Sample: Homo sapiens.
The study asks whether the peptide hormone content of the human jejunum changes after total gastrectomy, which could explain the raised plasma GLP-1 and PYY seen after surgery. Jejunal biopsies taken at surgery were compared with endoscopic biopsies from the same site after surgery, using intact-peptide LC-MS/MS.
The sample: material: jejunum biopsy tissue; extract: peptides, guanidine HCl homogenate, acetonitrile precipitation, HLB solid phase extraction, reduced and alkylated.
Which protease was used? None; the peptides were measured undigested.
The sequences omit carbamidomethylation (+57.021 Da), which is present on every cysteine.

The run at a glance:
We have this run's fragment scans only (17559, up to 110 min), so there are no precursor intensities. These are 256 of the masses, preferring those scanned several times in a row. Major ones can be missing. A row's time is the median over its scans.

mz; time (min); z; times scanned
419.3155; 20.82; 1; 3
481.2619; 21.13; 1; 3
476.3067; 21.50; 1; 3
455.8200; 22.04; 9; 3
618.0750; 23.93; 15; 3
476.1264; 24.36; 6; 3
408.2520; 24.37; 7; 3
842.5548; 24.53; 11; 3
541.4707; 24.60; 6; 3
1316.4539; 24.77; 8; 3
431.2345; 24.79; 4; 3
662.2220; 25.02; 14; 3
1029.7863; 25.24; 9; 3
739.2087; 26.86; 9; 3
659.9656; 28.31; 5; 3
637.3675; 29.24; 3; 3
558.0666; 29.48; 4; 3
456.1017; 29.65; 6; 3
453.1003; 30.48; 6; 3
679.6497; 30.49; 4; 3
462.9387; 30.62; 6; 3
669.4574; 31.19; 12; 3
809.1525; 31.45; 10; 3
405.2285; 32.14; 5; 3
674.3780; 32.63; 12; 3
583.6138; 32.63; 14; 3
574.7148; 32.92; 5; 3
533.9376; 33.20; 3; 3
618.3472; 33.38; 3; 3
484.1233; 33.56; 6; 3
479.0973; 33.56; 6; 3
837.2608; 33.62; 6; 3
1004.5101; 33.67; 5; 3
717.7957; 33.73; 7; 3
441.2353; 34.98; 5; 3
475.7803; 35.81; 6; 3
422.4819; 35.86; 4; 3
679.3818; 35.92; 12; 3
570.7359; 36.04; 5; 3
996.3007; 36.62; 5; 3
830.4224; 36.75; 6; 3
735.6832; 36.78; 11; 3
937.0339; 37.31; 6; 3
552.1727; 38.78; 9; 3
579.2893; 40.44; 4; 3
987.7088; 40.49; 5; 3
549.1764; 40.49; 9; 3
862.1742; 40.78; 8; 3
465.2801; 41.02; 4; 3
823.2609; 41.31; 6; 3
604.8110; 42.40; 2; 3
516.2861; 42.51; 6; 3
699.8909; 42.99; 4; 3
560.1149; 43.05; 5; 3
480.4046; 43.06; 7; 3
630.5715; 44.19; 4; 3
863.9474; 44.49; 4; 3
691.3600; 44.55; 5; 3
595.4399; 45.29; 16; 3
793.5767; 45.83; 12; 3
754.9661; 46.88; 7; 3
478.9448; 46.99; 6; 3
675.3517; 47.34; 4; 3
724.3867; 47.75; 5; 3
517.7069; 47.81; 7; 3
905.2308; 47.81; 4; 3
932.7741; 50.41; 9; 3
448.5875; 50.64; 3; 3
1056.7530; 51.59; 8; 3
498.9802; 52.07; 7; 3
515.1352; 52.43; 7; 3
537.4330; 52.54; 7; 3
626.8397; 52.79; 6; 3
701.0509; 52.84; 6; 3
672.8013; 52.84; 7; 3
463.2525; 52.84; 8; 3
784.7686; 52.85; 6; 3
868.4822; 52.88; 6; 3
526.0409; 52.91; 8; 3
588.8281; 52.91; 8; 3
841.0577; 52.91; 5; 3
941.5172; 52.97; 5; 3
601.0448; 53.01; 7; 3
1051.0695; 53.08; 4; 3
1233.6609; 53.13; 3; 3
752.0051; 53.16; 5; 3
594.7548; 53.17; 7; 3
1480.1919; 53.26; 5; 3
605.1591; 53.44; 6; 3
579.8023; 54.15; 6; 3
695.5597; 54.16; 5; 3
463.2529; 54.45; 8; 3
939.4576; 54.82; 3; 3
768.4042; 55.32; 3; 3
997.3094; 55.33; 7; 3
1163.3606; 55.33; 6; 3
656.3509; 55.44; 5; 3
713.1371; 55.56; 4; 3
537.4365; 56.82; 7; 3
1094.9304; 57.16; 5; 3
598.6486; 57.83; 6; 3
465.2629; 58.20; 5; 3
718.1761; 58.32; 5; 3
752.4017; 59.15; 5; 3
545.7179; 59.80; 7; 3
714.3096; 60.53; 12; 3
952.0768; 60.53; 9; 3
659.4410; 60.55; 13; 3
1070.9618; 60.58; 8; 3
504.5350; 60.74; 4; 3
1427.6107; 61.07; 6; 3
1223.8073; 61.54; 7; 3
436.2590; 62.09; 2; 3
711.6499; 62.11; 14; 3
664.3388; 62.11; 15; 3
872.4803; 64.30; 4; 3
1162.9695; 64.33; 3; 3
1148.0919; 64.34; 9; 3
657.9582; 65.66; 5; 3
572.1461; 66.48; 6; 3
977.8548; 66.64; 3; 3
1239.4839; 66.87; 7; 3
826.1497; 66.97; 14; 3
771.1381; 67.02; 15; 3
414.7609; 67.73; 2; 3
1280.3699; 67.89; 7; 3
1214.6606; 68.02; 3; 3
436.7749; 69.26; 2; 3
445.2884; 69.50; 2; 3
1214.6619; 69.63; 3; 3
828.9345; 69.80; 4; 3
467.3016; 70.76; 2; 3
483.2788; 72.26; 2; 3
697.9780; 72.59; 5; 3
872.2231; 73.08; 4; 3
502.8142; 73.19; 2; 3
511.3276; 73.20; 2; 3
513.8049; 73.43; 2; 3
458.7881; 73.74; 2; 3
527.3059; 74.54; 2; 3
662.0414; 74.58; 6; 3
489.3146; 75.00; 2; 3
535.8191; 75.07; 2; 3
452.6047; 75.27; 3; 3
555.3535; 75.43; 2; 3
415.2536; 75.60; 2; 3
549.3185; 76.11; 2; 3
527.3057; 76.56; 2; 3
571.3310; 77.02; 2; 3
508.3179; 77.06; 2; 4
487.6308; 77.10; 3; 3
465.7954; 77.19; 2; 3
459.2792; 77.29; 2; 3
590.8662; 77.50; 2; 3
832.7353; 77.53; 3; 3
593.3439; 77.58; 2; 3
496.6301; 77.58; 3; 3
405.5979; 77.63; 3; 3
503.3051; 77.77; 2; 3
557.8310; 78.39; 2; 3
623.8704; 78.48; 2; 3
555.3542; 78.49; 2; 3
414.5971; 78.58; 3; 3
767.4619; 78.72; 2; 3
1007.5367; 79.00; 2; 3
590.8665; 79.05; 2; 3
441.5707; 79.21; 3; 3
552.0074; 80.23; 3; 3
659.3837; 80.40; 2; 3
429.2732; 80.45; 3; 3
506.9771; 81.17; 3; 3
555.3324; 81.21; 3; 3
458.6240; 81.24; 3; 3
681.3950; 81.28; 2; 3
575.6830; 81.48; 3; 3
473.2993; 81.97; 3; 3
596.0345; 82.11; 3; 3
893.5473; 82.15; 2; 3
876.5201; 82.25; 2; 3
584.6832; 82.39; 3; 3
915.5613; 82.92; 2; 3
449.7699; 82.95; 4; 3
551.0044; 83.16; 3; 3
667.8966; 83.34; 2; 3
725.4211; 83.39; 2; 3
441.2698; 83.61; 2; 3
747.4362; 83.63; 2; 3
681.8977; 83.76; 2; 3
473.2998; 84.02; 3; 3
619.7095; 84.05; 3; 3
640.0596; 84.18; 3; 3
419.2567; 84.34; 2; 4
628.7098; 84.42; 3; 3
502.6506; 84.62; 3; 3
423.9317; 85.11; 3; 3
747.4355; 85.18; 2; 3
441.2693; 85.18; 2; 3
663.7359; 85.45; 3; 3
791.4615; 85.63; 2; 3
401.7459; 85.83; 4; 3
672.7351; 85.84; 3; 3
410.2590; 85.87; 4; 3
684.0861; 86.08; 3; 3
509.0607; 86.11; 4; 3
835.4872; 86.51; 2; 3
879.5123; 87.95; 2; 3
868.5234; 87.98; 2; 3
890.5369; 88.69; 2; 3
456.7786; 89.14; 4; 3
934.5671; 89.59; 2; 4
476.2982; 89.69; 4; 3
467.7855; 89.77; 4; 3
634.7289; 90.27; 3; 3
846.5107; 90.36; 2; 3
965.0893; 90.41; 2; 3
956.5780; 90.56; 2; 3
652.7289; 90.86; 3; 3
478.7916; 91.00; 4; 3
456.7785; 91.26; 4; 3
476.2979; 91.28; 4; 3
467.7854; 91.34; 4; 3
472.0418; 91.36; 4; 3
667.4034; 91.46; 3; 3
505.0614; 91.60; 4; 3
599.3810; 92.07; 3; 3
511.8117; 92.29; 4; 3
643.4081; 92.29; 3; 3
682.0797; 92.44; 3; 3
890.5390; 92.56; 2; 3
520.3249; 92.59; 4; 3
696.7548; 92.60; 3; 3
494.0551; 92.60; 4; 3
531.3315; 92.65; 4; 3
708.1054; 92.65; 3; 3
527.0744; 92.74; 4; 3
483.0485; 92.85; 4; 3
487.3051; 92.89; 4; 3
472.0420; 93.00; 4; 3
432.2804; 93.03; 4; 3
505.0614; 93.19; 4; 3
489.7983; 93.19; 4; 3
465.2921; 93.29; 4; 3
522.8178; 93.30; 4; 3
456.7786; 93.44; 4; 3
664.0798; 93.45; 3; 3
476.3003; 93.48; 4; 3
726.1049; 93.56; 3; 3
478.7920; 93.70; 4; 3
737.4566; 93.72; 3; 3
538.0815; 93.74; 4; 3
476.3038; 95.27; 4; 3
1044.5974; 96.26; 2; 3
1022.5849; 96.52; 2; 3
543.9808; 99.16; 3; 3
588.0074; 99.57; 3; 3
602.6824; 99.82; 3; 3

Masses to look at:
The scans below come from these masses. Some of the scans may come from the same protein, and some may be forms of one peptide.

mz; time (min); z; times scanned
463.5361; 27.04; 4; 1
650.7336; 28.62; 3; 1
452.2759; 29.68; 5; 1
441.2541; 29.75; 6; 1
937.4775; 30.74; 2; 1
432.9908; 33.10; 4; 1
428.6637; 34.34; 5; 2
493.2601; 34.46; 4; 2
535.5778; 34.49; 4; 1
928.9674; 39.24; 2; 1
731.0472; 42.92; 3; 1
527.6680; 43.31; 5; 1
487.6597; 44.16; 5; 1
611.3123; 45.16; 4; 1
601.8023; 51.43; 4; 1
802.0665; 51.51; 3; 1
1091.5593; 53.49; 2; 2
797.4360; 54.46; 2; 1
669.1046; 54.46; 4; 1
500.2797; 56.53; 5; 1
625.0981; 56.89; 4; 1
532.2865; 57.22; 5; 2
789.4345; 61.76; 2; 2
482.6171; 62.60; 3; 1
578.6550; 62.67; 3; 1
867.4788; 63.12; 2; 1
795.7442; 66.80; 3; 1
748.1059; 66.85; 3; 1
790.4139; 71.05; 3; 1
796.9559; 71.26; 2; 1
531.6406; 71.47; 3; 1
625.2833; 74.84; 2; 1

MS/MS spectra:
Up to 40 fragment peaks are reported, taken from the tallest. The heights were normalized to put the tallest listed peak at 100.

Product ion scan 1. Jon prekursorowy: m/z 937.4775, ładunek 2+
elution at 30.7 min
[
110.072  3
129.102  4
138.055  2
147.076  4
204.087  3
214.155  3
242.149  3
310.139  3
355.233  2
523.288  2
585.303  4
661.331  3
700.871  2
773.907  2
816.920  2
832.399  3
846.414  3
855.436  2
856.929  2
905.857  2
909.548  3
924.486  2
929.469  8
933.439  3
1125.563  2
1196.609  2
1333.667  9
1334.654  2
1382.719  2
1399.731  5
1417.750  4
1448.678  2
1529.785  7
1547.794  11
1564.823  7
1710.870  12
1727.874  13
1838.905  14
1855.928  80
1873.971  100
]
Proposed peptides:
  QLLADHANSPNKKFYQ	0.99
Protein: Trifunctional enzyme subunit alpha, mitochondrial (HADHA, P40939)
Identified fragments: {"immonium H": 110.072, "y1+": 147.076, "a2+": 214.155, "b2+": 242.149, "y2+": 310.139, "b3+": 355.233, "b5-H2O+": 523.288, "y4+": 585.303, "b6-NH3+": 661.331, "b13-NH3++": 700.871, "b14-H2O++": 773.907, "y14++": 816.920, "b8-NH3+": 846.414, "b15-H2O++": 855.436, "y7+": 924.486, "b9-NH3+": 933.439, "y9+": 1125.563, "y10+": 1196.609, "y11+": 1333.667, "b13-H2O+": 1399.731, "b13+": 1417.750, "y12+": 1448.678, "b14-NH3+": 1547.794, "b14+": 1564.823, "b15-NH3+": 1710.870, "b15+": 1727.874}

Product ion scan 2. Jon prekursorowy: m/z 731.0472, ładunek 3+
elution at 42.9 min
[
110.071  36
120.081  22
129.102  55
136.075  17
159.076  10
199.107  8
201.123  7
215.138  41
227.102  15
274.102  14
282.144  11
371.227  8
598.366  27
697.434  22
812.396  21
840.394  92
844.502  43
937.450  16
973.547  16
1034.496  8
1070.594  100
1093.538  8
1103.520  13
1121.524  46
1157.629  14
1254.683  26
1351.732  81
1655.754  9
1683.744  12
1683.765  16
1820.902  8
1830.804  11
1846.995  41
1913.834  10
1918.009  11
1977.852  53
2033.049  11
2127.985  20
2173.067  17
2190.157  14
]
Proposed peptides:
  ASDAPRNQPPSPEFVARPVGV	0.99
Protein: Guanidino acid hydrolase, mitochondrial (AGMAT, Q9BSE5)
Identified fragments: {"immonium F": 120.081, "b2+": 159.076, "internal-PE-CO": 199.107, "internal-PE": 227.102, "b3+": 274.102, "internal-PPS": 282.144, "y4+": 371.227, "y6+": 598.366, "y7+": 697.434, "a8+": 812.396, "b8+": 840.394, "y8+": 844.502, "b9+": 937.450, "y9+": 973.547, "b10+": 1034.496, "y10+": 1070.594, "a11+": 1093.538, "b11-H2O+": 1103.520, "b11+": 1121.524, "y11+": 1157.629, "y12+": 1254.683, "y13+": 1351.732, "b17+": 1820.902, "y17+": 1846.995, "y18+": 1918.009, "y19+": 2033.049}

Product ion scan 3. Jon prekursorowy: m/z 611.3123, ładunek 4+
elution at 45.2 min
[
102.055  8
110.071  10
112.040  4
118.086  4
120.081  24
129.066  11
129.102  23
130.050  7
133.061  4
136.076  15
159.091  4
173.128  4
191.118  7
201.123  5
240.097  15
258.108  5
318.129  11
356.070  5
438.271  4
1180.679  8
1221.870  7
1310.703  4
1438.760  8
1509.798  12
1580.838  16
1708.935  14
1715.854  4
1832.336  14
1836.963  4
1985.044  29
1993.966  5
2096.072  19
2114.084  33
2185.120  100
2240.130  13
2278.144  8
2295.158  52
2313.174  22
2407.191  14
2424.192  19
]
Proposed peptides:
  [Acetyl]-SQAEFEKAAEEVRHLKTKPSD	0.99
Protein: Acyl-CoA-binding protein (DBI, P07108)
Identified fragments: {"a1+": 102.055, "immonium H": 110.071, "immonium F": 120.081, "b1+": 130.050, "b2-H2O+": 240.097, "b2+": 258.108, "y3+": 318.129, "y10+": 1180.679, "y12+": 1438.760, "y13+": 1509.798, "y14+": 1580.838, "y15+": 1708.935, "y17+": 1985.044, "y18-H2O+": 2096.072, "y18+": 2114.084, "y19+": 2185.120, "y20-H2O+": 2295.158, "y20+": 2313.174}

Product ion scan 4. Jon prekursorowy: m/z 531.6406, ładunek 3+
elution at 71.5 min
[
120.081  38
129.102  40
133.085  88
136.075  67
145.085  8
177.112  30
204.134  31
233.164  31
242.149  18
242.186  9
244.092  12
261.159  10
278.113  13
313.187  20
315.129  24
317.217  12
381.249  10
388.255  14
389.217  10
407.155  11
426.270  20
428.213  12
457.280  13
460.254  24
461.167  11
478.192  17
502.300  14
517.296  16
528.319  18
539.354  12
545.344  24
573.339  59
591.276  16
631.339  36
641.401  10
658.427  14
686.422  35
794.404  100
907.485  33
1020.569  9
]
Proposed peptides:
  FLGALALIYNEALKG	0.99
Protein: Protein S100-A6 (S100A6, P06703)
Identified fragments: {"immonium F": 120.081, "immonium Y": 136.075, "y2+": 204.134, "a2+": 233.164, "internal-LGA": 242.149, "internal-LK": 242.186, "internal-NE": 244.092, "b2+": 261.159, "internal-YN": 278.113, "internal-GALA": 313.187, "internal-NEA": 315.129, "y3+": 317.217, "y4+": 388.255, "b4+": 389.217, "internal-YNE": 407.155, "internal-NEAL": 428.213, "internal-YNEA": 478.192, "b5+": 502.300, "y5+": 517.296, "a6+": 545.344, "b6+": 573.339, "y6+": 631.339, "a7+": 658.427, "b7+": 686.422, "y7+": 794.404, "y8+": 907.485, "y9+": 1020.569}

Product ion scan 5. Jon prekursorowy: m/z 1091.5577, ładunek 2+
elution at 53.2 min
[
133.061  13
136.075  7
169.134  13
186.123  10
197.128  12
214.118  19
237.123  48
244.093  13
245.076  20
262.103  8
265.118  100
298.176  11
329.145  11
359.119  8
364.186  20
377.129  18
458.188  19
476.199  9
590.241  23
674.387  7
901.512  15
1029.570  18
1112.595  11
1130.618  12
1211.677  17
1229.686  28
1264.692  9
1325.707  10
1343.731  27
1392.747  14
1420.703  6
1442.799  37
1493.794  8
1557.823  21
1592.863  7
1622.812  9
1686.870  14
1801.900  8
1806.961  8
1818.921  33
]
Proposed peptides:
  TYVPVTTFKNLQTVNVDEN	0.99
Protein: Large ribosomal subunit protein eL31 (RPL31, P62899)
Identified fragments: {"y1+": 133.061, "immonium Y": 136.075, "internal-VP-CO": 169.134, "internal-VN-CO": 186.123, "internal-VP": 197.128, "internal-VN": 214.118, "a2+": 237.123, "y2-H2O+": 244.093, "y2-NH3+": 245.076, "y2+": 262.103, "b2+": 265.118, "internal-PVT": 298.176, "internal-NVD": 329.145, "y3-H2O+": 359.119, "b3+": 364.186, "y3+": 377.129, "y4-H2O+": 458.188, "y4+": 476.199, "y5+": 590.241, "internal-PVTTFK": 674.387, "b11+": 1264.692, "b12+": 1392.747, "y12+": 1420.703, "b13+": 1493.794, "b14+": 1592.863, "y14+": 1622.812, "y16-NH3+": 1801.900, "y16+": 1818.921}

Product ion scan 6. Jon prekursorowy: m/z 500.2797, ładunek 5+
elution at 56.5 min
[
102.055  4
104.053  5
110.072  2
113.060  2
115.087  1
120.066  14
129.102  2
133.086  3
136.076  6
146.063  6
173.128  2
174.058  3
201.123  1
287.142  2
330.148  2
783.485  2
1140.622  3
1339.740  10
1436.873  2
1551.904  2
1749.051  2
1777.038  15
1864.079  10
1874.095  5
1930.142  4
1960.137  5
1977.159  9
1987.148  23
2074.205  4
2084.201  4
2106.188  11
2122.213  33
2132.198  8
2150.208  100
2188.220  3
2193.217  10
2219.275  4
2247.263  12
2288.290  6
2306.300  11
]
Proposed peptides:
  [Acetyl]-MLSPKDILRKDLKLVHGYPMT	0.90
Protein: Sulfotransferase 1B1 (SULT1B1, O43704)
Identified fragments: {"y1-H2O+": 102.055, "immonium M": 104.053, "immonium H": 110.072, "y1+": 120.066, "immonium Y": 136.076, "a1+": 146.063, "internal-LS-CO": 173.128, "b1+": 174.058, "internal-LS": 201.123, "b2+": 287.142, "y3-H2O+": 330.148, "y10-H2O+": 1140.622, "b11+": 1339.740, "b16+": 1930.142, "b17+": 1987.148, "y18-H2O+": 2106.188, "a18+": 2122.213, "b18-H2O+": 2132.198, "b18+": 2150.208, "y19-H2O+": 2193.217, "a19+": 2219.275, "b19+": 2247.263, "y20-H2O+": 2306.300}

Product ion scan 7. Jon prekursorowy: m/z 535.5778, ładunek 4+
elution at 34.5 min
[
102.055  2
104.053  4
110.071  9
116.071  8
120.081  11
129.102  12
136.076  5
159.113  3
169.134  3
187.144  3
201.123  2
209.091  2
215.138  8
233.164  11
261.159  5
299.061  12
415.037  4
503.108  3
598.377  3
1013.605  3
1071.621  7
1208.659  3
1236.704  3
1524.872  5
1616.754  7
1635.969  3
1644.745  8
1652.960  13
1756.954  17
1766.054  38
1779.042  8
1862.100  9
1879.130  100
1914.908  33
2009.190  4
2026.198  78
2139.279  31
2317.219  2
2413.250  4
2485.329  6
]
Proposed peptides:
  IFIIKGLRKSNAAERRGPL	0.90
Protein: HLA class II histocompatibility antigen, DR alpha chain (HLA-DRA, P01903)
Identified fragments: {"immonium E": 102.055, "immonium F": 120.081, "a2+": 233.164, "b2+": 261.159, "y5+": 598.377, "y18++": 1013.605, "y14+": 1524.872, "y15+": 1652.960, "y16+": 1766.054, "y17-NH3+": 1862.100, "y17+": 1879.130, "y18+": 2026.198, "precursor+": 2139.279}

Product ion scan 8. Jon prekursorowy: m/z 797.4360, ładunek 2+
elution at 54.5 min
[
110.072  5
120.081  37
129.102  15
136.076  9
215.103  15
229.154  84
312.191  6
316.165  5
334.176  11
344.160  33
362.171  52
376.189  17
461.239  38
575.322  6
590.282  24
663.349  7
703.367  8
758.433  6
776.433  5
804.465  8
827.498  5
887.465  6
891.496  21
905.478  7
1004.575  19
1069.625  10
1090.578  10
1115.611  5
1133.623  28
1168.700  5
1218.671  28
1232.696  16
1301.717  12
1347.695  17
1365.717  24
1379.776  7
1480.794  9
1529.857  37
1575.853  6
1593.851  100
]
Proposed peptides:
  [Acetyl]-ATFVELSTKAKM[Oxidation]PI	0.90
Protein: Aldo-keto reductase family 1 member B10 (AKR1B10, O60218) (or a close relative)
Identified fragments: {"immonium F": 120.081, "b2+": 215.103, "y2+": 229.154, "y3-CH4SO+": 312.191, "a3+": 334.176, "b3-H2O+": 344.160, "b3+": 362.171, "y3+": 376.189, "b4+": 461.239, "y5+": 575.322, "b5+": 590.282, "b6+": 703.367, "y7+": 804.465, "y8-CH4SO+": 827.498, "y8+": 891.496, "y9+": 1004.575, "y10-CH4SO+": 1069.625, "b10+": 1090.578, "y10-H2O+": 1115.611, "y10+": 1133.623, "y11-CH4SO+": 1168.700, "b11+": 1218.671, "y11+": 1232.696, "b12-CH4SO+": 1301.717, "b12-H2O+": 1347.695, "b12+": 1365.717, "y13+": 1480.794, "precursor+": 1593.851}

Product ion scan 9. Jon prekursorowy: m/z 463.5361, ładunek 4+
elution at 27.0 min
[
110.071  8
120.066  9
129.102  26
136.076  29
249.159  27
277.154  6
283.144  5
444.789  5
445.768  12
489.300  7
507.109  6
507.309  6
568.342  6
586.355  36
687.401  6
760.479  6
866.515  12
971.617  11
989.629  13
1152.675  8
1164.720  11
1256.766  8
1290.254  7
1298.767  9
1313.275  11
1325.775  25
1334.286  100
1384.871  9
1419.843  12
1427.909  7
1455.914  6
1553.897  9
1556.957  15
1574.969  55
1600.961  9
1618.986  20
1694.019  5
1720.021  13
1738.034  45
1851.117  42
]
Proposed peptides:
  LYFKLRSKKTPAVKAT	0.90
Protein: ATP synthase F(0) complex subunit k, mitochondrial (ATP5MK, Q96IX5)
Identified fragments: {"y1+": 120.066, "immonium Y": 136.076, "a2+": 249.159, "b2+": 277.154, "b7-H2O++": 445.768, "y5+": 489.300, "y6-H2O+": 568.342, "y6+": 586.355, "y7+": 687.401, "b9+": 1164.720, "y13+": 1427.909, "y14-H2O+": 1556.957, "y14+": 1574.969, "y15-H2O+": 1720.021, "y15+": 1738.034, "precursor+": 1851.117}

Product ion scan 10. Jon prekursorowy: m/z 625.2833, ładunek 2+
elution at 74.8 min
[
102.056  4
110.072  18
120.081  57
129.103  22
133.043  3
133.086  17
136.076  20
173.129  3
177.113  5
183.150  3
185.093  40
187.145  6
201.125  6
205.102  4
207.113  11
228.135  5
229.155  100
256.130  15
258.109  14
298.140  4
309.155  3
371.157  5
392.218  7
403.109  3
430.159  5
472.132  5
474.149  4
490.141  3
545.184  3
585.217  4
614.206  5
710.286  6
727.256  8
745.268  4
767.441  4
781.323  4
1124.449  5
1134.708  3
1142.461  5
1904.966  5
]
Proposed peptides:
  [Acetyl]-AAADGDDSLYPI	0.99
Protein: Serine/threonine-protein phosphatase 2A 65 kDa regulatory subunit A alpha isoform (PPP2R1A, P30153)
Identified fragments: {"immonium Y": 136.076, "internal-SL-CO": 173.129, "b2+": 185.093, "internal-SL": 201.125, "a3+": 228.135, "y2+": 229.155, "b3+": 256.130, "internal-AAD": 258.109, "b4+": 371.157, "y3+": 392.218, "internal-DGDD": 403.109, "b8-H2O+": 727.256, "b8+": 745.268}

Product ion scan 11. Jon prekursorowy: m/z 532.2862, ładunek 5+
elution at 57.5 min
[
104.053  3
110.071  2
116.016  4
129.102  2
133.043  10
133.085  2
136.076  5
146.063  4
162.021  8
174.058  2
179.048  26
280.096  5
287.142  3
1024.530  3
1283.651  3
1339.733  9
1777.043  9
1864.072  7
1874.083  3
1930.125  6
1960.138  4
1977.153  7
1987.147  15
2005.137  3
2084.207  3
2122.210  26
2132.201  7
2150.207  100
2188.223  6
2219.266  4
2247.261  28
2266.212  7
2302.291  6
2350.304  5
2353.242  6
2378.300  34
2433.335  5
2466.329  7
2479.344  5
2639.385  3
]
Relative to scan 6, this peptide measures about 160.03 Da heavier. Recurring here: scan 6's b1+, b2+, b11+, b16+, b17+, b18+ and b19+. Shifted by that mass: scan 6's y1+ to 280.096 (y2+ here).
Proposed peptides:
  [Acetyl]-MLSPKDILRKDLKLVHGYPMTC	0.90
Protein: Sulfotransferase 1B1 (SULT1B1, O43704)
Identified fragments: {"immonium M": 104.053, "immonium H": 110.071, "immonium C(cam)": 133.043, "immonium Y": 136.076, "a1+": 146.063, "b1+": 174.058, "y1+": 179.048, "y2+": 280.096, "b2+": 287.142, "b11+": 1339.733, "b16+": 1930.125, "b17+": 1987.147, "a18+": 2122.210, "b18-H2O+": 2132.201, "b18+": 2150.207, "a19+": 2219.266, "b19+": 2247.261, "y19-H2O+": 2266.212, "a20+": 2350.304, "y20-H2O+": 2353.242, "b20+": 2378.300, "y21-H2O+": 2466.329, "b21+": 2479.344}

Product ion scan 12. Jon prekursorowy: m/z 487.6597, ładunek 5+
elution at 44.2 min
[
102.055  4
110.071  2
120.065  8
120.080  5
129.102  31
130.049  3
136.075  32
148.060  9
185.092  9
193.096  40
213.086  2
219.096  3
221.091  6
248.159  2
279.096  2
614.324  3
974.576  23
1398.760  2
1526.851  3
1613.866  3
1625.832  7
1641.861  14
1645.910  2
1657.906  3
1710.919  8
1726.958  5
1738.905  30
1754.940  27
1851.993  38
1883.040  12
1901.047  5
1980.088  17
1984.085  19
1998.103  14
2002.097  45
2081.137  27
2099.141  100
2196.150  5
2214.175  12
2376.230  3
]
Proposed peptides:
  GYDPPMKPYGRRNEIWLLKT	0.90
Protein: Heme-binding protein 1 (HEBP1, Q9NRV9)
Identified fragments: {"y1-H2O+": 102.055, "y1+": 120.065, "immonium Y": 136.075, "internal-DP-CO": 185.092, "a2+": 193.096, "internal-DP": 213.086, "b2+": 221.091, "y2+": 248.159, "internal-YD": 279.096, "y13+": 1645.910, "y16-H2O+": 1984.085, "y16+": 2002.097, "y17-H2O+": 2081.137, "y17+": 2099.141, "y18-H2O+": 2196.150, "y18+": 2214.175}

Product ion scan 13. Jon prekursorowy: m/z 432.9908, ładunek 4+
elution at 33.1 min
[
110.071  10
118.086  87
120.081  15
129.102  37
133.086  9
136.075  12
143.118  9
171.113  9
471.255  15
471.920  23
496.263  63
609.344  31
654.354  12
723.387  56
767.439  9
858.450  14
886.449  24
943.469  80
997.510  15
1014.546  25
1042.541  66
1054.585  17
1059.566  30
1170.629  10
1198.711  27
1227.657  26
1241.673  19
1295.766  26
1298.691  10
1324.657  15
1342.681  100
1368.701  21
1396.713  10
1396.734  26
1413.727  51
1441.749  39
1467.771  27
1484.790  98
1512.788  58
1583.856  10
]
Proposed peptides:
  TRTHINYGVKGDVAVV	0.99
Protein: Trifunctional enzyme subunit alpha, mitochondrial (HADHA, P40939)
Identified fragments: {"immonium H": 110.071, "y1+": 118.086, "immonium Y": 136.075, "internal-VA-CO": 143.118, "internal-VA": 171.113, "b4+": 496.263, "b5+": 609.344, "b6+": 723.387, "a7+": 858.450, "b7+": 886.449, "b8+": 943.469, "a9+": 1014.546, "b9+": 1042.541, "b10+": 1170.629, "b11+": 1227.657, "b12+": 1342.681, "b13+": 1441.749, "a14+": 1484.790, "b14+": 1512.788}

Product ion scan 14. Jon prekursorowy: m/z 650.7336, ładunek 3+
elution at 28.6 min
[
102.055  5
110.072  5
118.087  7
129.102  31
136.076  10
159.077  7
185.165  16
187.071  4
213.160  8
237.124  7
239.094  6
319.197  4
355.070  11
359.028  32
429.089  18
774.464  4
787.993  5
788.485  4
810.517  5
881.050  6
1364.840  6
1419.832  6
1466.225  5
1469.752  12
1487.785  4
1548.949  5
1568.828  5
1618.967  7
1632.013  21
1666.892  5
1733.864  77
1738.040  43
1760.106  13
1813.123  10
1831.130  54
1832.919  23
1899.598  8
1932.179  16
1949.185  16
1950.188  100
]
Proposed peptides:
  VLYFKLRSKKTPAVKAT	0.90
Protein: ATP synthase F(0) complex subunit k, mitochondrial (ATP5MK, Q96IX5)
Identified fragments: {"y1-H2O+": 102.055, "immonium Y": 136.076, "a2+": 185.165, "b2+": 213.160, "y3+": 319.197, "y14++": 787.993, "b11+": 1364.840, "b14+": 1632.013, "y15+": 1738.040, "b15+": 1760.106, "b16-H2O+": 1813.123, "b16+": 1831.130, "precursor+": 1950.188}

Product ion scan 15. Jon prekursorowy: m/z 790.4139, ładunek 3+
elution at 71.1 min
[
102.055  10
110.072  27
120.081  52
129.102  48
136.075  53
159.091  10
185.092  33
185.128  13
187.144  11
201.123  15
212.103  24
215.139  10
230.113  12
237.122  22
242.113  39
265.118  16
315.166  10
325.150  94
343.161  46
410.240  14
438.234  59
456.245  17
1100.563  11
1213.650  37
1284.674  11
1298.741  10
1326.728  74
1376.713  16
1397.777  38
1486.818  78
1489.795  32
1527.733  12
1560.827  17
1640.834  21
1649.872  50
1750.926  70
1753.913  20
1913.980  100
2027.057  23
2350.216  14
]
Proposed peptides:
  [Acetyl]-AAGTLYTYPENWRAFKALIAA	0.90
Protein: Elongation factor 1-gamma (EEF1G, P26641)
Identified fragments: {"immonium E": 102.055, "immonium F": 120.081, "immonium Y": 136.075, "immonium W": 159.091, "b2+": 185.092, "internal-AL": 185.128, "internal-TL-CO": 187.144, "internal-AGT-H2O": 212.103, "internal-TL": 215.139, "internal-AGT": 230.113, "internal-YT-CO": 237.122, "b3+": 242.113, "internal-YT": 265.118, "a4+": 315.166, "b4-H2O+": 325.150, "b4+": 343.161, "b5-H2O+": 438.234, "b5+": 456.245, "y13+": 1486.818, "y14+": 1649.872, "y15+": 1750.926, "y16+": 1913.980, "y17+": 2027.057}

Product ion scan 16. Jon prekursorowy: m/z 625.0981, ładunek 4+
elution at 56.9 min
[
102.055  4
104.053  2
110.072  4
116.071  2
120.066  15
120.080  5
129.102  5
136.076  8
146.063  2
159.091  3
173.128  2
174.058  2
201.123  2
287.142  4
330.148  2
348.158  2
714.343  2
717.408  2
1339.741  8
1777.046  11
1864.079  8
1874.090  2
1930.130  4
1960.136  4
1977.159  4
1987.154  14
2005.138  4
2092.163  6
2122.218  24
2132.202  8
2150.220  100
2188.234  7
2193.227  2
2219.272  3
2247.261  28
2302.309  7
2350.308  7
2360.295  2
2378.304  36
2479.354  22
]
The same neutral mass as scan 6, in a different charge state and at about the same time. Recurring here: scan 6's b1+, b2+, b11+, b16+, b17+, b18+, b19+ and y1+.
Proposed peptides:
  [Acetyl]-MLSPKDILRKDLKLVHGYPMT	0.90
Protein: Sulfotransferase 1B1 (SULT1B1, O43704)
Identified fragments: {"y1-H2O+": 102.055, "immonium M": 104.053, "immonium H": 110.072, "y1+": 120.066, "immonium Y": 136.076, "a1+": 146.063, "internal-LS-CO": 173.128, "b1+": 174.058, "internal-LS": 201.123, "b2+": 287.142, "y3-H2O+": 330.148, "y3+": 348.158, "b6+": 714.343, "b18+++": 717.408, "b11+": 1339.741, "b16+": 1930.130, "b17+": 1987.154, "a18+": 2122.218, "b18-H2O+": 2132.202, "b18+": 2150.220, "y19-H2O+": 2193.227, "a19+": 2219.272, "b19+": 2247.261, "a20+": 2350.308, "b20-H2O+": 2360.295, "b20+": 2378.304}

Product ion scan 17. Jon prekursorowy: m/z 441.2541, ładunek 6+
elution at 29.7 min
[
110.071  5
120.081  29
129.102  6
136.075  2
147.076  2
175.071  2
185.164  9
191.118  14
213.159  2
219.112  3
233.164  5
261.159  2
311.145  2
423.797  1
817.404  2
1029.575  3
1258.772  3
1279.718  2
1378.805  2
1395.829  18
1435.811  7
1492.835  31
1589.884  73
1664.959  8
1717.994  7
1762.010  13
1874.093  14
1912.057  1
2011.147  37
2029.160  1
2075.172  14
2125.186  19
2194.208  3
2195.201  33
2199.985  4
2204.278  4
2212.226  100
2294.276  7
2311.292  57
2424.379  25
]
Proposed peptides:
  AFLVSNHRPPQPLKGRKVRASFH	0.90
Protein: Carbonic anhydrase 13 (CA13, Q8N1Q1)
Identified fragments: {"immonium H": 110.071, "immonium F": 120.081, "internal-LV-CO": 185.164, "a2+": 191.118, "internal-LV": 213.159, "b2+": 219.112, "internal-FL-CO": 233.164, "internal-FL": 261.159, "y12-NH3+": 1378.805, "y12+": 1395.829, "y15+": 1717.994, "y16+": 1874.093, "y17+": 2011.147, "y18+": 2125.186, "y19-H2O+": 2194.208, "y19-NH3+": 2195.201, "y19+": 2212.226, "y20-NH3+": 2294.276, "y20+": 2311.292, "y21+": 2424.379}

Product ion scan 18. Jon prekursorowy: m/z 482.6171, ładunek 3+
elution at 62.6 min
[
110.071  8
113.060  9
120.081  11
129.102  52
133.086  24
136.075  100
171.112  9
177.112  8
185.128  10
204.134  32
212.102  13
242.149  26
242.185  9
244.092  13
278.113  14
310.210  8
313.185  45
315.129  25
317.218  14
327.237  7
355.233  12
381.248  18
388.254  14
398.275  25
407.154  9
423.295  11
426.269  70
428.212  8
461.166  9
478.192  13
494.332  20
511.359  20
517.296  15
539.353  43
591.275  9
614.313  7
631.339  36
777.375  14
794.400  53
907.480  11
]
Compared with scan 4, this peptide measures about 147.07 Da lighter. Recurring here: that scan's y2+, y3+, y4+, y5+, y6+, y7+ and y8+. Shifted by that mass: scan 4's b4+ to 242.149 (b3+ here), b5+ to 355.233 (b4+ here), b6+ to 426.269 (b5+ here), b7+ to 539.353 (b6+ here).
Proposed peptides:
  LGALALIYNEALKG	0.99
Protein: Protein S100-A6 (S100A6, P06703)
Identified fragments: {"immonium Y": 136.075, "b2+": 171.112, "internal-AL": 185.128, "y2+": 204.134, "b3+": 242.149, "internal-LK": 242.185, "internal-NE": 244.092, "internal-YN": 278.113, "internal-GALA": 313.185, "internal-NEA": 315.129, "y3+": 317.218, "a4+": 327.237, "b4+": 355.233, "y4+": 388.254, "a5+": 398.275, "internal-YNE": 407.154, "b5+": 426.269, "internal-NEAL": 428.212, "internal-YNEA": 478.192, "a6+": 511.359, "y5+": 517.296, "b6+": 539.353, "y6-NH3+": 614.313, "y6+": 631.339, "y7-NH3+": 777.375, "y7+": 794.400, "y8+": 907.480}

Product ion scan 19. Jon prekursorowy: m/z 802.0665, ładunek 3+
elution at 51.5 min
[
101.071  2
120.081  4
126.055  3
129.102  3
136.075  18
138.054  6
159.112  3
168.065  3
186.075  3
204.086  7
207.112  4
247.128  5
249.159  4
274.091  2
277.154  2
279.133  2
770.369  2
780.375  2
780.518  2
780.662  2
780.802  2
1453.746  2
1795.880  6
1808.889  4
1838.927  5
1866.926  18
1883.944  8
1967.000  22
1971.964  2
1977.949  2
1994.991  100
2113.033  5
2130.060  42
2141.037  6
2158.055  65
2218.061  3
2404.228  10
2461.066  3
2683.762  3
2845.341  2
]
Proposed peptides:
  SVLKRQGYGEGFRWMAQYID	0.90
Protein: Small COPII coat GTPase SAR1B (SAR1B, Q9Y6B6)
Identified fragments: {"immonium Q": 101.071, "immonium F": 120.081, "immonium Y": 136.075, "a2+": 159.112, "y2+": 247.128, "internal-YI-CO": 249.159, "internal-YI": 277.154, "b15+": 1795.880, "a16+": 1838.927, "b16+": 1866.926, "a17+": 1967.000, "b17-NH3+": 1977.949, "b17+": 1994.991, "a18+": 2130.060, "b18-NH3+": 2141.037, "b18+": 2158.055, "y18+": 2218.061}

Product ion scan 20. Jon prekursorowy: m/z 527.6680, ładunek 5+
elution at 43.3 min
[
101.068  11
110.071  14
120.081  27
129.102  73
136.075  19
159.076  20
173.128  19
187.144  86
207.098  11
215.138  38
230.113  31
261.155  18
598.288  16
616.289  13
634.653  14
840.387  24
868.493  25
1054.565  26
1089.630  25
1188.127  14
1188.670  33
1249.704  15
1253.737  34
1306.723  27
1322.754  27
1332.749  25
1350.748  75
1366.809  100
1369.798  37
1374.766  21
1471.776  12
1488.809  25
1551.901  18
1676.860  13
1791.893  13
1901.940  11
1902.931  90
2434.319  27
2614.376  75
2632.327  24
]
Proposed peptides:
  SALTGEGVQDGMNWVCKNVNAKKK	0.90
Protein: ADP-ribosylation factor-like protein 3 (ARL3, P36405)
Identified fragments: {"y1-H2O+": 129.102, "b2+": 159.076, "b7-H2O+": 598.288, "b7+": 616.289, "y9+": 1089.630, "y10+": 1188.670, "y11+": 1374.766, "y12-NH3+": 1471.776, "y12+": 1488.809, "y14+": 1676.860, "y15+": 1791.893, "y16-H2O+": 1901.940, "y16-NH3+": 1902.931}

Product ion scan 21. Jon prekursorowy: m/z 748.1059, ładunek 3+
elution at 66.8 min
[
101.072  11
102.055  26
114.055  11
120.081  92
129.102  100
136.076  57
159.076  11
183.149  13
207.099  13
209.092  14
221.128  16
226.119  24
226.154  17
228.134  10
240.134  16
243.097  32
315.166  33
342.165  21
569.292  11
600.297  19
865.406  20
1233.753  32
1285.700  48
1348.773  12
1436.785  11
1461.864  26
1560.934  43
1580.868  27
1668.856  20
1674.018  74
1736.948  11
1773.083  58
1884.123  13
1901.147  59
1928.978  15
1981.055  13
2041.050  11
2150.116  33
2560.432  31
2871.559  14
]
Proposed peptides:
  [Acetyl]-AEVQVLVLDGRGHLLGRLAAI	0.90
Protein: Large ribosomal subunit protein uL13 (RPL13A, P40429)
Identified fragments: {"immonium Q": 101.072, "immonium E": 102.055, "b1+": 114.055, "b2+": 243.097, "b3+": 342.165, "b5+": 569.292, "y12+": 1233.753, "y13+": 1348.773, "y14+": 1461.864, "y15+": 1560.934, "y16+": 1674.018, "y17+": 1773.083, "y18-NH3+": 1884.123, "y18+": 1901.147}

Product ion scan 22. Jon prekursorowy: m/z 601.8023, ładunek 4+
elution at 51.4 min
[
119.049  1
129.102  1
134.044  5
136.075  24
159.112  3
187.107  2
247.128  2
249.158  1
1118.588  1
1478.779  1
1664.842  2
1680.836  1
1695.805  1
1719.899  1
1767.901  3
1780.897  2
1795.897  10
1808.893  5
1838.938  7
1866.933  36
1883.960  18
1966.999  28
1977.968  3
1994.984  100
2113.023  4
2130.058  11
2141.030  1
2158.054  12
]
The same neutral mass as scan 19, at another charge and at about the same time. Shared peaks include that scan's b15+, b16+, b17+, b18+ and y2+.
Proposed peptides:
  SVLKRQGYGEGFRWMAQYID	0.90
Protein: Small COPII coat GTPase SAR1B (SAR1B, Q9Y6B6)
Identified fragments: {"y1+": 134.044, "immonium Y": 136.075, "a2+": 159.112, "b2+": 187.107, "y2+": 247.128, "b10+": 1118.588, "b13+": 1478.779, "a15+": 1767.901, "b15+": 1795.897, "a16+": 1838.938, "b16+": 1866.933, "a17+": 1966.999, "b17-NH3+": 1977.968, "b17+": 1994.984, "a18+": 2130.058, "b18-NH3+": 2141.030, "b18+": 2158.054}

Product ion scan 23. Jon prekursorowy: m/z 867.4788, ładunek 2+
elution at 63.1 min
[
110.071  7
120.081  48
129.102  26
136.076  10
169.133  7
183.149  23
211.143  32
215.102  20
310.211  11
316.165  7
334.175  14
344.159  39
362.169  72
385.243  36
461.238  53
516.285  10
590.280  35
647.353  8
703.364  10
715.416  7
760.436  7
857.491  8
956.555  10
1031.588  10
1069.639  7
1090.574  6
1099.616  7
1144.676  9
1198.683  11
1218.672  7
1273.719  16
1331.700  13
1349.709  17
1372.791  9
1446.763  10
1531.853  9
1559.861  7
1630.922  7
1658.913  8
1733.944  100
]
Compared with scan 8, this peptide measures about 140.09 Da heavier. The peaks in common include that scan's b2+, b3+, b4+, b5+, b6+, b10+ and b11+. Shifted by that mass: that scan's y3+ to 516.285 (y5+ here), y5+ to 715.416 (y7+ here), y8+ to 1031.588 (y10+ here), y9+ to 1144.676 (y11+ here), y10+ to 1273.719 (y12+ here).
Proposed peptides:
  [Acetyl]-ATFVELSTKAKMPIVG	0.99
Protein: Aldo-keto reductase family 1 member B10 (AKR1B10, O60218) (or a close relative)
Identified fragments: {"immonium F": 120.081, "internal-PI-CO": 183.149, "internal-PI": 211.143, "b2+": 215.102, "internal-PIV": 310.211, "a3+": 334.175, "b3-H2O+": 344.159, "b3+": 362.169, "y4+": 385.243, "b4+": 461.238, "y5+": 516.285, "b5+": 590.280, "b6+": 703.364, "y7+": 715.416, "y14++": 760.436, "y10+": 1031.588, "b10+": 1090.574, "y11+": 1144.676, "b11+": 1218.672, "y12+": 1273.719, "b12-H2O+": 1331.700, "b12+": 1349.709, "y13+": 1372.791, "b13+": 1446.763, "a15+": 1630.922, "b15+": 1658.913, "precursor+": 1733.944}

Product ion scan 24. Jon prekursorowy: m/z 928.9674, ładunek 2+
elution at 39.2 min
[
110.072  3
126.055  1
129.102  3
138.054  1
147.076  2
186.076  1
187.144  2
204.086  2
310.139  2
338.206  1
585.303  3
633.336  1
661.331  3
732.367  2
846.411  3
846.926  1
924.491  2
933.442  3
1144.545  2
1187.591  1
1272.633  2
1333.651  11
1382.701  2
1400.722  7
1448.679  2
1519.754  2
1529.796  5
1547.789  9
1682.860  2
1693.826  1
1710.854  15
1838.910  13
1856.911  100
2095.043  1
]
Relative to scan 1, this peptide measures about 17.02 Da lighter. Recurring here: that scan's y1+, y2+, y4+, y7+, y11+ and y12+. Shifted by that mass: scan 1's b3+ to 338.206, b13+ to 1400.722, b14+ to 1547.789, b15+ to 1710.854.
Proposed peptides:
  [Gln->pyro-Glu]-QLLADHANSPNKKFYQ	0.99
Protein: Trifunctional enzyme subunit alpha, mitochondrial (HADHA, P40939)
Identified fragments: {"immonium H": 110.072, "y1+": 147.076, "y2+": 310.139, "b3+": 338.206, "y4+": 585.303, "a6+": 633.336, "b6+": 661.331, "b7+": 732.367, "b8+": 846.411, "b15-H2O++": 846.926, "y7+": 924.491, "b9+": 933.442, "b11+": 1144.545, "b12+": 1272.633, "y11+": 1333.651, "b13-H2O+": 1382.701, "b13+": 1400.722, "y12+": 1448.679, "b14-H2O+": 1529.796, "b14+": 1547.789, "a15+": 1682.860, "b15-NH3+": 1693.826, "b15+": 1710.854}

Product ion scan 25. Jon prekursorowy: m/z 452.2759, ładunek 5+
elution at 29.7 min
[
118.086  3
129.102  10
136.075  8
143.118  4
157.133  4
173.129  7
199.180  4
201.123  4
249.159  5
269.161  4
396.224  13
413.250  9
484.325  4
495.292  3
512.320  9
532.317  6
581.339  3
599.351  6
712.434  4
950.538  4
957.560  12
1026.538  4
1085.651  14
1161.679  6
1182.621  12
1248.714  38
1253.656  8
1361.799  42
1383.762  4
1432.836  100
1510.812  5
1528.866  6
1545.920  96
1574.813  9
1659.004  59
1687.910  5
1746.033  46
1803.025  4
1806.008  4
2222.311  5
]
Proposed peptides:
  KVANVSLLALYKGKKERPRS	0.90
Protein: Small ribosomal subunit protein uS12 (RPS23, P62266)
Identified fragments: {"immonium Y": 136.075, "internal-SL-CO": 173.129, "internal-SL": 201.123, "b4-NH3+": 396.224, "b4+": 413.250, "a5+": 484.325, "b5-NH3+": 495.292, "b5+": 512.320, "b6-H2O+": 581.339, "b6+": 599.351, "b7+": 712.434, "y8+": 957.560, "y9+": 1085.651, "y10+": 1248.714, "y11+": 1361.799, "y12+": 1432.836, "y13+": 1545.920, "y14+": 1659.004, "y15+": 1746.033}

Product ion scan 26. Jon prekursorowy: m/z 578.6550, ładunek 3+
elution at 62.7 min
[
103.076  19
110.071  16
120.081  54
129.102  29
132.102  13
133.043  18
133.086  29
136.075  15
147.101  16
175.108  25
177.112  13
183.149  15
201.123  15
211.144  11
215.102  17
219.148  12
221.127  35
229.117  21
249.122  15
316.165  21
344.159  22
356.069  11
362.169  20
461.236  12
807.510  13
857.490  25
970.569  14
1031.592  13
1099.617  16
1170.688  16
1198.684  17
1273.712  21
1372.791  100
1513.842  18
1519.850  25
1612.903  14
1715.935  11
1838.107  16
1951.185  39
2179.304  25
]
The same neutral mass as scan 23, at another charge and at about the same time. The peaks in common include scan 23's b2+, b3+, b4+, y10+, y12+ and y13+.
Proposed peptides:
  [Acetyl]-ATFVELSTKAKMPIVG	0.90
Protein: Aldo-keto reductase family 1 member B10 (AKR1B10, O60218) (or a close relative)
Identified fragments: {"immonium F": 120.081, "y2+": 175.108, "b2+": 215.102, "b3-H2O+": 344.159, "b3+": 362.169, "b4+": 461.236, "y10+": 1031.592, "y12+": 1273.712, "y13+": 1372.791, "y14+": 1519.850}

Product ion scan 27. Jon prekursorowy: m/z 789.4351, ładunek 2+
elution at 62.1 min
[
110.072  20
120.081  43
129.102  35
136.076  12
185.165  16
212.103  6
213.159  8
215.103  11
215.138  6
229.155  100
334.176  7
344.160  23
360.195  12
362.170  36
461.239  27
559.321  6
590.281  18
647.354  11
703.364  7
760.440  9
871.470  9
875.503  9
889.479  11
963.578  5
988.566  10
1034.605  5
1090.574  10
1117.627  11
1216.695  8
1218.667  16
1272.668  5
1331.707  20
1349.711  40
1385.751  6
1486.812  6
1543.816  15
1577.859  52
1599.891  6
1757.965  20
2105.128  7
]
Relative to scan 8, the neutral mass is about 16.00 Da lighter. The peaks in common include scan 8's b2+, b3+, b4+, b5+, b6+, b10+, b11+ and y2+. Shifted by that mass: that scan's b12+ to 1349.711, y3+ to 360.195, y5+ to 559.321, y8+ to 875.503, y10+ to 1117.627.
Proposed peptides:
  [Acetyl]-ATFVELSTKAKMPI	0.99
Protein: Aldo-keto reductase family 1 member B10 (AKR1B10, O60218) (or a close relative)
Identified fragments: {"immonium F": 120.081, "b2+": 215.103, "y2+": 229.155, "a3+": 334.176, "b3-H2O+": 344.160, "y3+": 360.195, "b3+": 362.170, "b4+": 461.239, "y5+": 559.321, "b5+": 590.281, "b6+": 703.364, "y8+": 875.503, "b10+": 1090.574, "y10+": 1117.627, "y11+": 1216.695, "b11+": 1218.667, "b12-H2O+": 1331.707, "b12+": 1349.711, "precursor+": 1577.859}

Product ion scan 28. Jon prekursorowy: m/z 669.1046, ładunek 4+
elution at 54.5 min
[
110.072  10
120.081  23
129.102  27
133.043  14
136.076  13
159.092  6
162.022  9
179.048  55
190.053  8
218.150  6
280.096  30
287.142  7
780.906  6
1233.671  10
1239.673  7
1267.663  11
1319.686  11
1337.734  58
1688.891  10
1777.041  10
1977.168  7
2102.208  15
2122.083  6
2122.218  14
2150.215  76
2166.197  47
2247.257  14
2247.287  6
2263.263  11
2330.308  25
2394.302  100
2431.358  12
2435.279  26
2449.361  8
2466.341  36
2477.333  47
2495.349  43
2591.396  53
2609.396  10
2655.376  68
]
Proposed peptides:
  [Acetyl]-MLSPKDILRKDLKLVHGYPM[Oxidation]TC	0.45
  [Acetyl]-M[Oxidation]LSPKDILRKDLKLVHGYPMTC	0.10
The peaks do not settle the modification site.
Protein: Sulfotransferase 1B1 (SULT1B1, O43704), if the peptide is right
Identified fragments (top candidate): {"immonium H": 110.072, "immonium C(cam)": 133.043, "immonium Y": 136.076, "y1+": 179.048, "y2+": 280.096, "b2+": 287.142, "b21-NH3++": 1239.673, "a18+": 2122.218, "b18+": 2150.215, "b19+": 2247.257, "b20-CH4SO+": 2330.308, "b20+": 2394.302, "b21-CH4SO+": 2431.358, "b21-H2O+": 2477.333, "b21+": 2495.349}

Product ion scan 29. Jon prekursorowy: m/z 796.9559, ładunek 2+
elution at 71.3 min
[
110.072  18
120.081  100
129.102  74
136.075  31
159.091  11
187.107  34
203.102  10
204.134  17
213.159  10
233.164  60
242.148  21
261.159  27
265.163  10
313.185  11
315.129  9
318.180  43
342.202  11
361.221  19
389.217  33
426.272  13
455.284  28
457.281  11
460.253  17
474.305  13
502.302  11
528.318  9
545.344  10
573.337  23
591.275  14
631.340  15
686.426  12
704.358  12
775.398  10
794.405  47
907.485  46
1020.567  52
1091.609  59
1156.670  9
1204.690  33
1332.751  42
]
The same neutral mass as scan 4, in a different charge state and at about the same time. The peaks in common include that scan's b5+, b6+, b7+, y2+, y6+, y7+, y8+ and y9+.
Proposed peptides:
  FLGALALIYNEALKG	0.99
Protein: Protein S100-A6 (S100A6, P06703)
Identified fragments: {"immonium F": 120.081, "immonium Y": 136.075, "y2-NH3+": 187.107, "y2+": 204.134, "a2+": 233.164, "internal-LGA": 242.148, "b2+": 261.159, "internal-GALA": 313.185, "internal-NEA": 315.129, "b3+": 318.180, "a4+": 361.221, "b4+": 389.217, "a5+": 474.305, "b5+": 502.302, "a6+": 545.344, "b6+": 573.337, "y6+": 631.340, "b7+": 686.426, "y7+": 794.405, "y8+": 907.485, "y9+": 1020.567, "y10+": 1091.609, "y11+": 1204.690, "y13+": 1332.751}

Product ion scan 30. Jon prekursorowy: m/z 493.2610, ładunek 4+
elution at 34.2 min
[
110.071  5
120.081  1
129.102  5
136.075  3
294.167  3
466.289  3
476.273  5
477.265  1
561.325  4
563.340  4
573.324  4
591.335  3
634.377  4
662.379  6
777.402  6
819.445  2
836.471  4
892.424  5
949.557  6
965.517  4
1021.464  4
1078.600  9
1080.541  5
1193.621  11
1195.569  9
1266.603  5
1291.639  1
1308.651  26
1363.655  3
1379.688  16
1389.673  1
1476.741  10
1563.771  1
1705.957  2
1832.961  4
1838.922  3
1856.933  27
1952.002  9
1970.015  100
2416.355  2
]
Proposed peptides:
  HRLSPADDELYQRTRI	0.99
Protein: NADH dehydrogenase [ubiquinone] 1 alpha subcomplex assembly factor 3 (NDUFAF3, Q9BU61)
Identified fragments: {"immonium H": 110.071, "immonium Y": 136.075, "b2+": 294.167, "b4-H2O+": 476.273, "a5+": 563.340, "b5-H2O+": 573.324, "b5+": 591.335, "a6+": 634.377, "b6+": 662.379, "b7+": 777.402, "y6-NH3+": 819.445, "y6+": 836.471, "b8+": 892.424, "y7+": 949.557, "b9+": 1021.464, "y8+": 1078.600, "y9+": 1193.621, "y10+": 1308.651, "y11+": 1379.688, "y12+": 1476.741, "y13+": 1563.771, "y15+": 1832.961, "b15+": 1838.922, "precursor+": 1970.015}

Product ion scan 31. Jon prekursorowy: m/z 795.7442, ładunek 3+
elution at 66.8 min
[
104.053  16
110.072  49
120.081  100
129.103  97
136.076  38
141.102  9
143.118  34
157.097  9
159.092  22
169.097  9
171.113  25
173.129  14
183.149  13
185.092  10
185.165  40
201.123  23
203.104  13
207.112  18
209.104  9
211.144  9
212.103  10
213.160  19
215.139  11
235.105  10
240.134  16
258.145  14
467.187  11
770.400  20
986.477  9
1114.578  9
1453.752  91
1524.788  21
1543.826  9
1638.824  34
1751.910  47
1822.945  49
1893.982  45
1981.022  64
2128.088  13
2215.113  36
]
Proposed peptides:
  GLSFSAALNAPIEKTDFGIFRM	0.99
Protein: Methylcrotonoyl-CoA carboxylase beta chain, mitochondrial (MCCC2, Q9HCC0)
Identified fragments: {"immonium M": 104.053, "immonium F": 120.081, "internal-AP-CO": 141.102, "a2+": 143.118, "internal-AP": 169.097, "b2+": 171.113, "internal-LS-CO": 173.129, "internal-PI-CO": 183.149, "internal-LS": 201.123, "internal-SF-CO": 207.112, "internal-PI": 211.144, "internal-SF": 235.105, "b3-H2O+": 240.134, "b3+": 258.145, "y6+": 770.400, "y8+": 986.477, "y9+": 1114.578, "y12+": 1453.752, "y13+": 1524.788, "y14+": 1638.824, "y15+": 1751.910, "y16+": 1822.945, "y17+": 1893.982, "y18+": 1981.022, "y19+": 2128.088, "y20+": 2215.113}

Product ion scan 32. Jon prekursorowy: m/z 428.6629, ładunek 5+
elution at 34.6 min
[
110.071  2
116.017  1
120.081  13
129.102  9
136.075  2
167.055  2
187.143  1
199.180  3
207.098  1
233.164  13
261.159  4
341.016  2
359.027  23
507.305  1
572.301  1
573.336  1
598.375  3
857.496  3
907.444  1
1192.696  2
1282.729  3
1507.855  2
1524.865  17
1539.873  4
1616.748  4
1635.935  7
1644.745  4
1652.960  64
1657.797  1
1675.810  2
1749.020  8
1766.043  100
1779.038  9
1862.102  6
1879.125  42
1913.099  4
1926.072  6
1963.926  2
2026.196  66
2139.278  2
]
Same neutral mass as scan 7, at another charge and at about the same time. The peaks in common include scan 7's b2+, y5+, y14+, y15+, y16+, y17+ and y18+.
Proposed peptides:
  IFIIKGLRKSNAAERRGPL	0.90
Protein: HLA class II histocompatibility antigen, DR alpha chain (HLA-DRA, P01903)
Identified fragments: {"immonium F": 120.081, "a2+": 233.164, "b2+": 261.159, "y5+": 598.375, "y14+": 1524.865, "y15-NH3+": 1635.935, "y15+": 1652.960, "y16-NH3+": 1749.020, "y16+": 1766.043, "y17-NH3+": 1862.102, "y17+": 1879.125, "y18+": 2026.196, "precursor+": 2139.278}

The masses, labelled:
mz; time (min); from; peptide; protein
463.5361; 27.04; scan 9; LYFKLRSKKTPAVKAT; ATP5MK
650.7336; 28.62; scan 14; VLYFKLRSKKTPAVKAT; ATP5MK
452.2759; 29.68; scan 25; KVANVSLLALYKGKKERPRS; RPS23
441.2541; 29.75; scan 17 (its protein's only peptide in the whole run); AFLVSNHRPPQPLKGRKVRASFH; CA13 (rests on one peptide)
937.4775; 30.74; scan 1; QLLADHANSPNKKFYQ; HADHA
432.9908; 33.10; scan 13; TRTHINYGVKGDVAVV; HADHA
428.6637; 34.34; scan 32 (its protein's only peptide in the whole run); IFIIKGLRKSNAAERRGPL; HLA-DRA (rests on one peptide)
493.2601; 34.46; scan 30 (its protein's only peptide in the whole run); HRLSPADDELYQRTRI; NDUFAF3 (rests on one peptide)
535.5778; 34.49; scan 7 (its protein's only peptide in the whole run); IFIIKGLRKSNAAERRGPL; HLA-DRA (rests on one peptide)
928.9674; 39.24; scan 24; [Gln->pyro-Glu]-QLLADHANSPNKKFYQ; HADHA
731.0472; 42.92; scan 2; ASDAPRNQPPSPEFVARPVGV; AGMAT
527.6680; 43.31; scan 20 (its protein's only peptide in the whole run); SALTGEGVQDGMNWVCKNVNAKKK; ARL3 (rests on one peptide)
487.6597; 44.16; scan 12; GYDPPMKPYGRRNEIWLLKT; HEBP1
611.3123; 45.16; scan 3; [Acetyl]-SQAEFEKAAEEVRHLKTKPSD; DBI
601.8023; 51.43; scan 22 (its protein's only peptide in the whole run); SVLKRQGYGEGFRWMAQYID; SAR1B (rests on one peptide)
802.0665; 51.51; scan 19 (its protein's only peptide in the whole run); SVLKRQGYGEGFRWMAQYID; SAR1B (rests on one peptide)
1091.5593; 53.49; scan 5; TYVPVTTFKNLQTVNVDEN; RPL31
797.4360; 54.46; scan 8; [Acetyl]-ATFVELSTKAKM[Oxidation]PI; AKR1B10 (or a close relative)
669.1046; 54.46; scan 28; [Acetyl]-MLSPKDILRKDLKLVHGYPM[Oxidation]TC (only a guess); SULT1B1, if the peptide is right
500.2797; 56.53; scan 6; [Acetyl]-MLSPKDILRKDLKLVHGYPMT; SULT1B1
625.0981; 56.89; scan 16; [Acetyl]-MLSPKDILRKDLKLVHGYPMT; SULT1B1
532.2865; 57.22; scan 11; [Acetyl]-MLSPKDILRKDLKLVHGYPMTC; SULT1B1
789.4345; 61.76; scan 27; [Acetyl]-ATFVELSTKAKMPI; AKR1B10 (or a close relative)
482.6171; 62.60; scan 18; LGALALIYNEALKG; S100A6
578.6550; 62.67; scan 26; [Acetyl]-ATFVELSTKAKMPIVG; AKR1B10 (or a close relative)
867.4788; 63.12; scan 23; [Acetyl]-ATFVELSTKAKMPIVG; AKR1B10 (or a close relative)
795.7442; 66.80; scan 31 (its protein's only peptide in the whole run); GLSFSAALNAPIEKTDFGIFRM; MCCC2 (rests on one peptide)
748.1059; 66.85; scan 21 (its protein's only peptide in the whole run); [Acetyl]-AEVQVLVLDGRGHLLGRLAAI; RPL13A (rests on one peptide)
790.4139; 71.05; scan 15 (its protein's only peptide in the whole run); [Acetyl]-AAGTLYTYPENWRAFKALIAA; EEF1G (rests on one peptide)
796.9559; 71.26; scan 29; FLGALALIYNEALKG; S100A6
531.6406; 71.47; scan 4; FLGALALIYNEALKG; S100A6
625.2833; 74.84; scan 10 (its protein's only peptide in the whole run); [Acetyl]-AAADGDDSLYPI; PPP2R1A (rests on one peptide)

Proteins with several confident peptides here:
- Scans 1, 13 and 24: 2 peptides of Trifunctional enzyme subunit alpha, mitochondrial (HADHA, P40939). These scans cover residues 37-52 and 748-763 of its 763 residues.
- Scans 4, 18 and 29: 2 peptides of Protein S100-A6 (S100A6, P06703). These scans cover residues 76-90 of its 90 residues.
- Scans 6, 11 and 16: 2 peptides of Sulfotransferase 1B1 (SULT1B1, O43704). These scans cover residues 1-22 of its 296 residues. Scan 28 may belong here too.
- Scans 8, 23, 26 and 27: 2 peptides of Aldo-keto reductase family 1 member B10 (AKR1B10, O60218). These scans cover residues 2-17 of its 316 residues. Each could also come from a close relative.
- Scans 9 and 14: 2 peptides of ATP synthase F(0) complex subunit k, mitochondrial (ATP5MK, Q96IX5). These scans cover residues 42-58 of its 58 residues.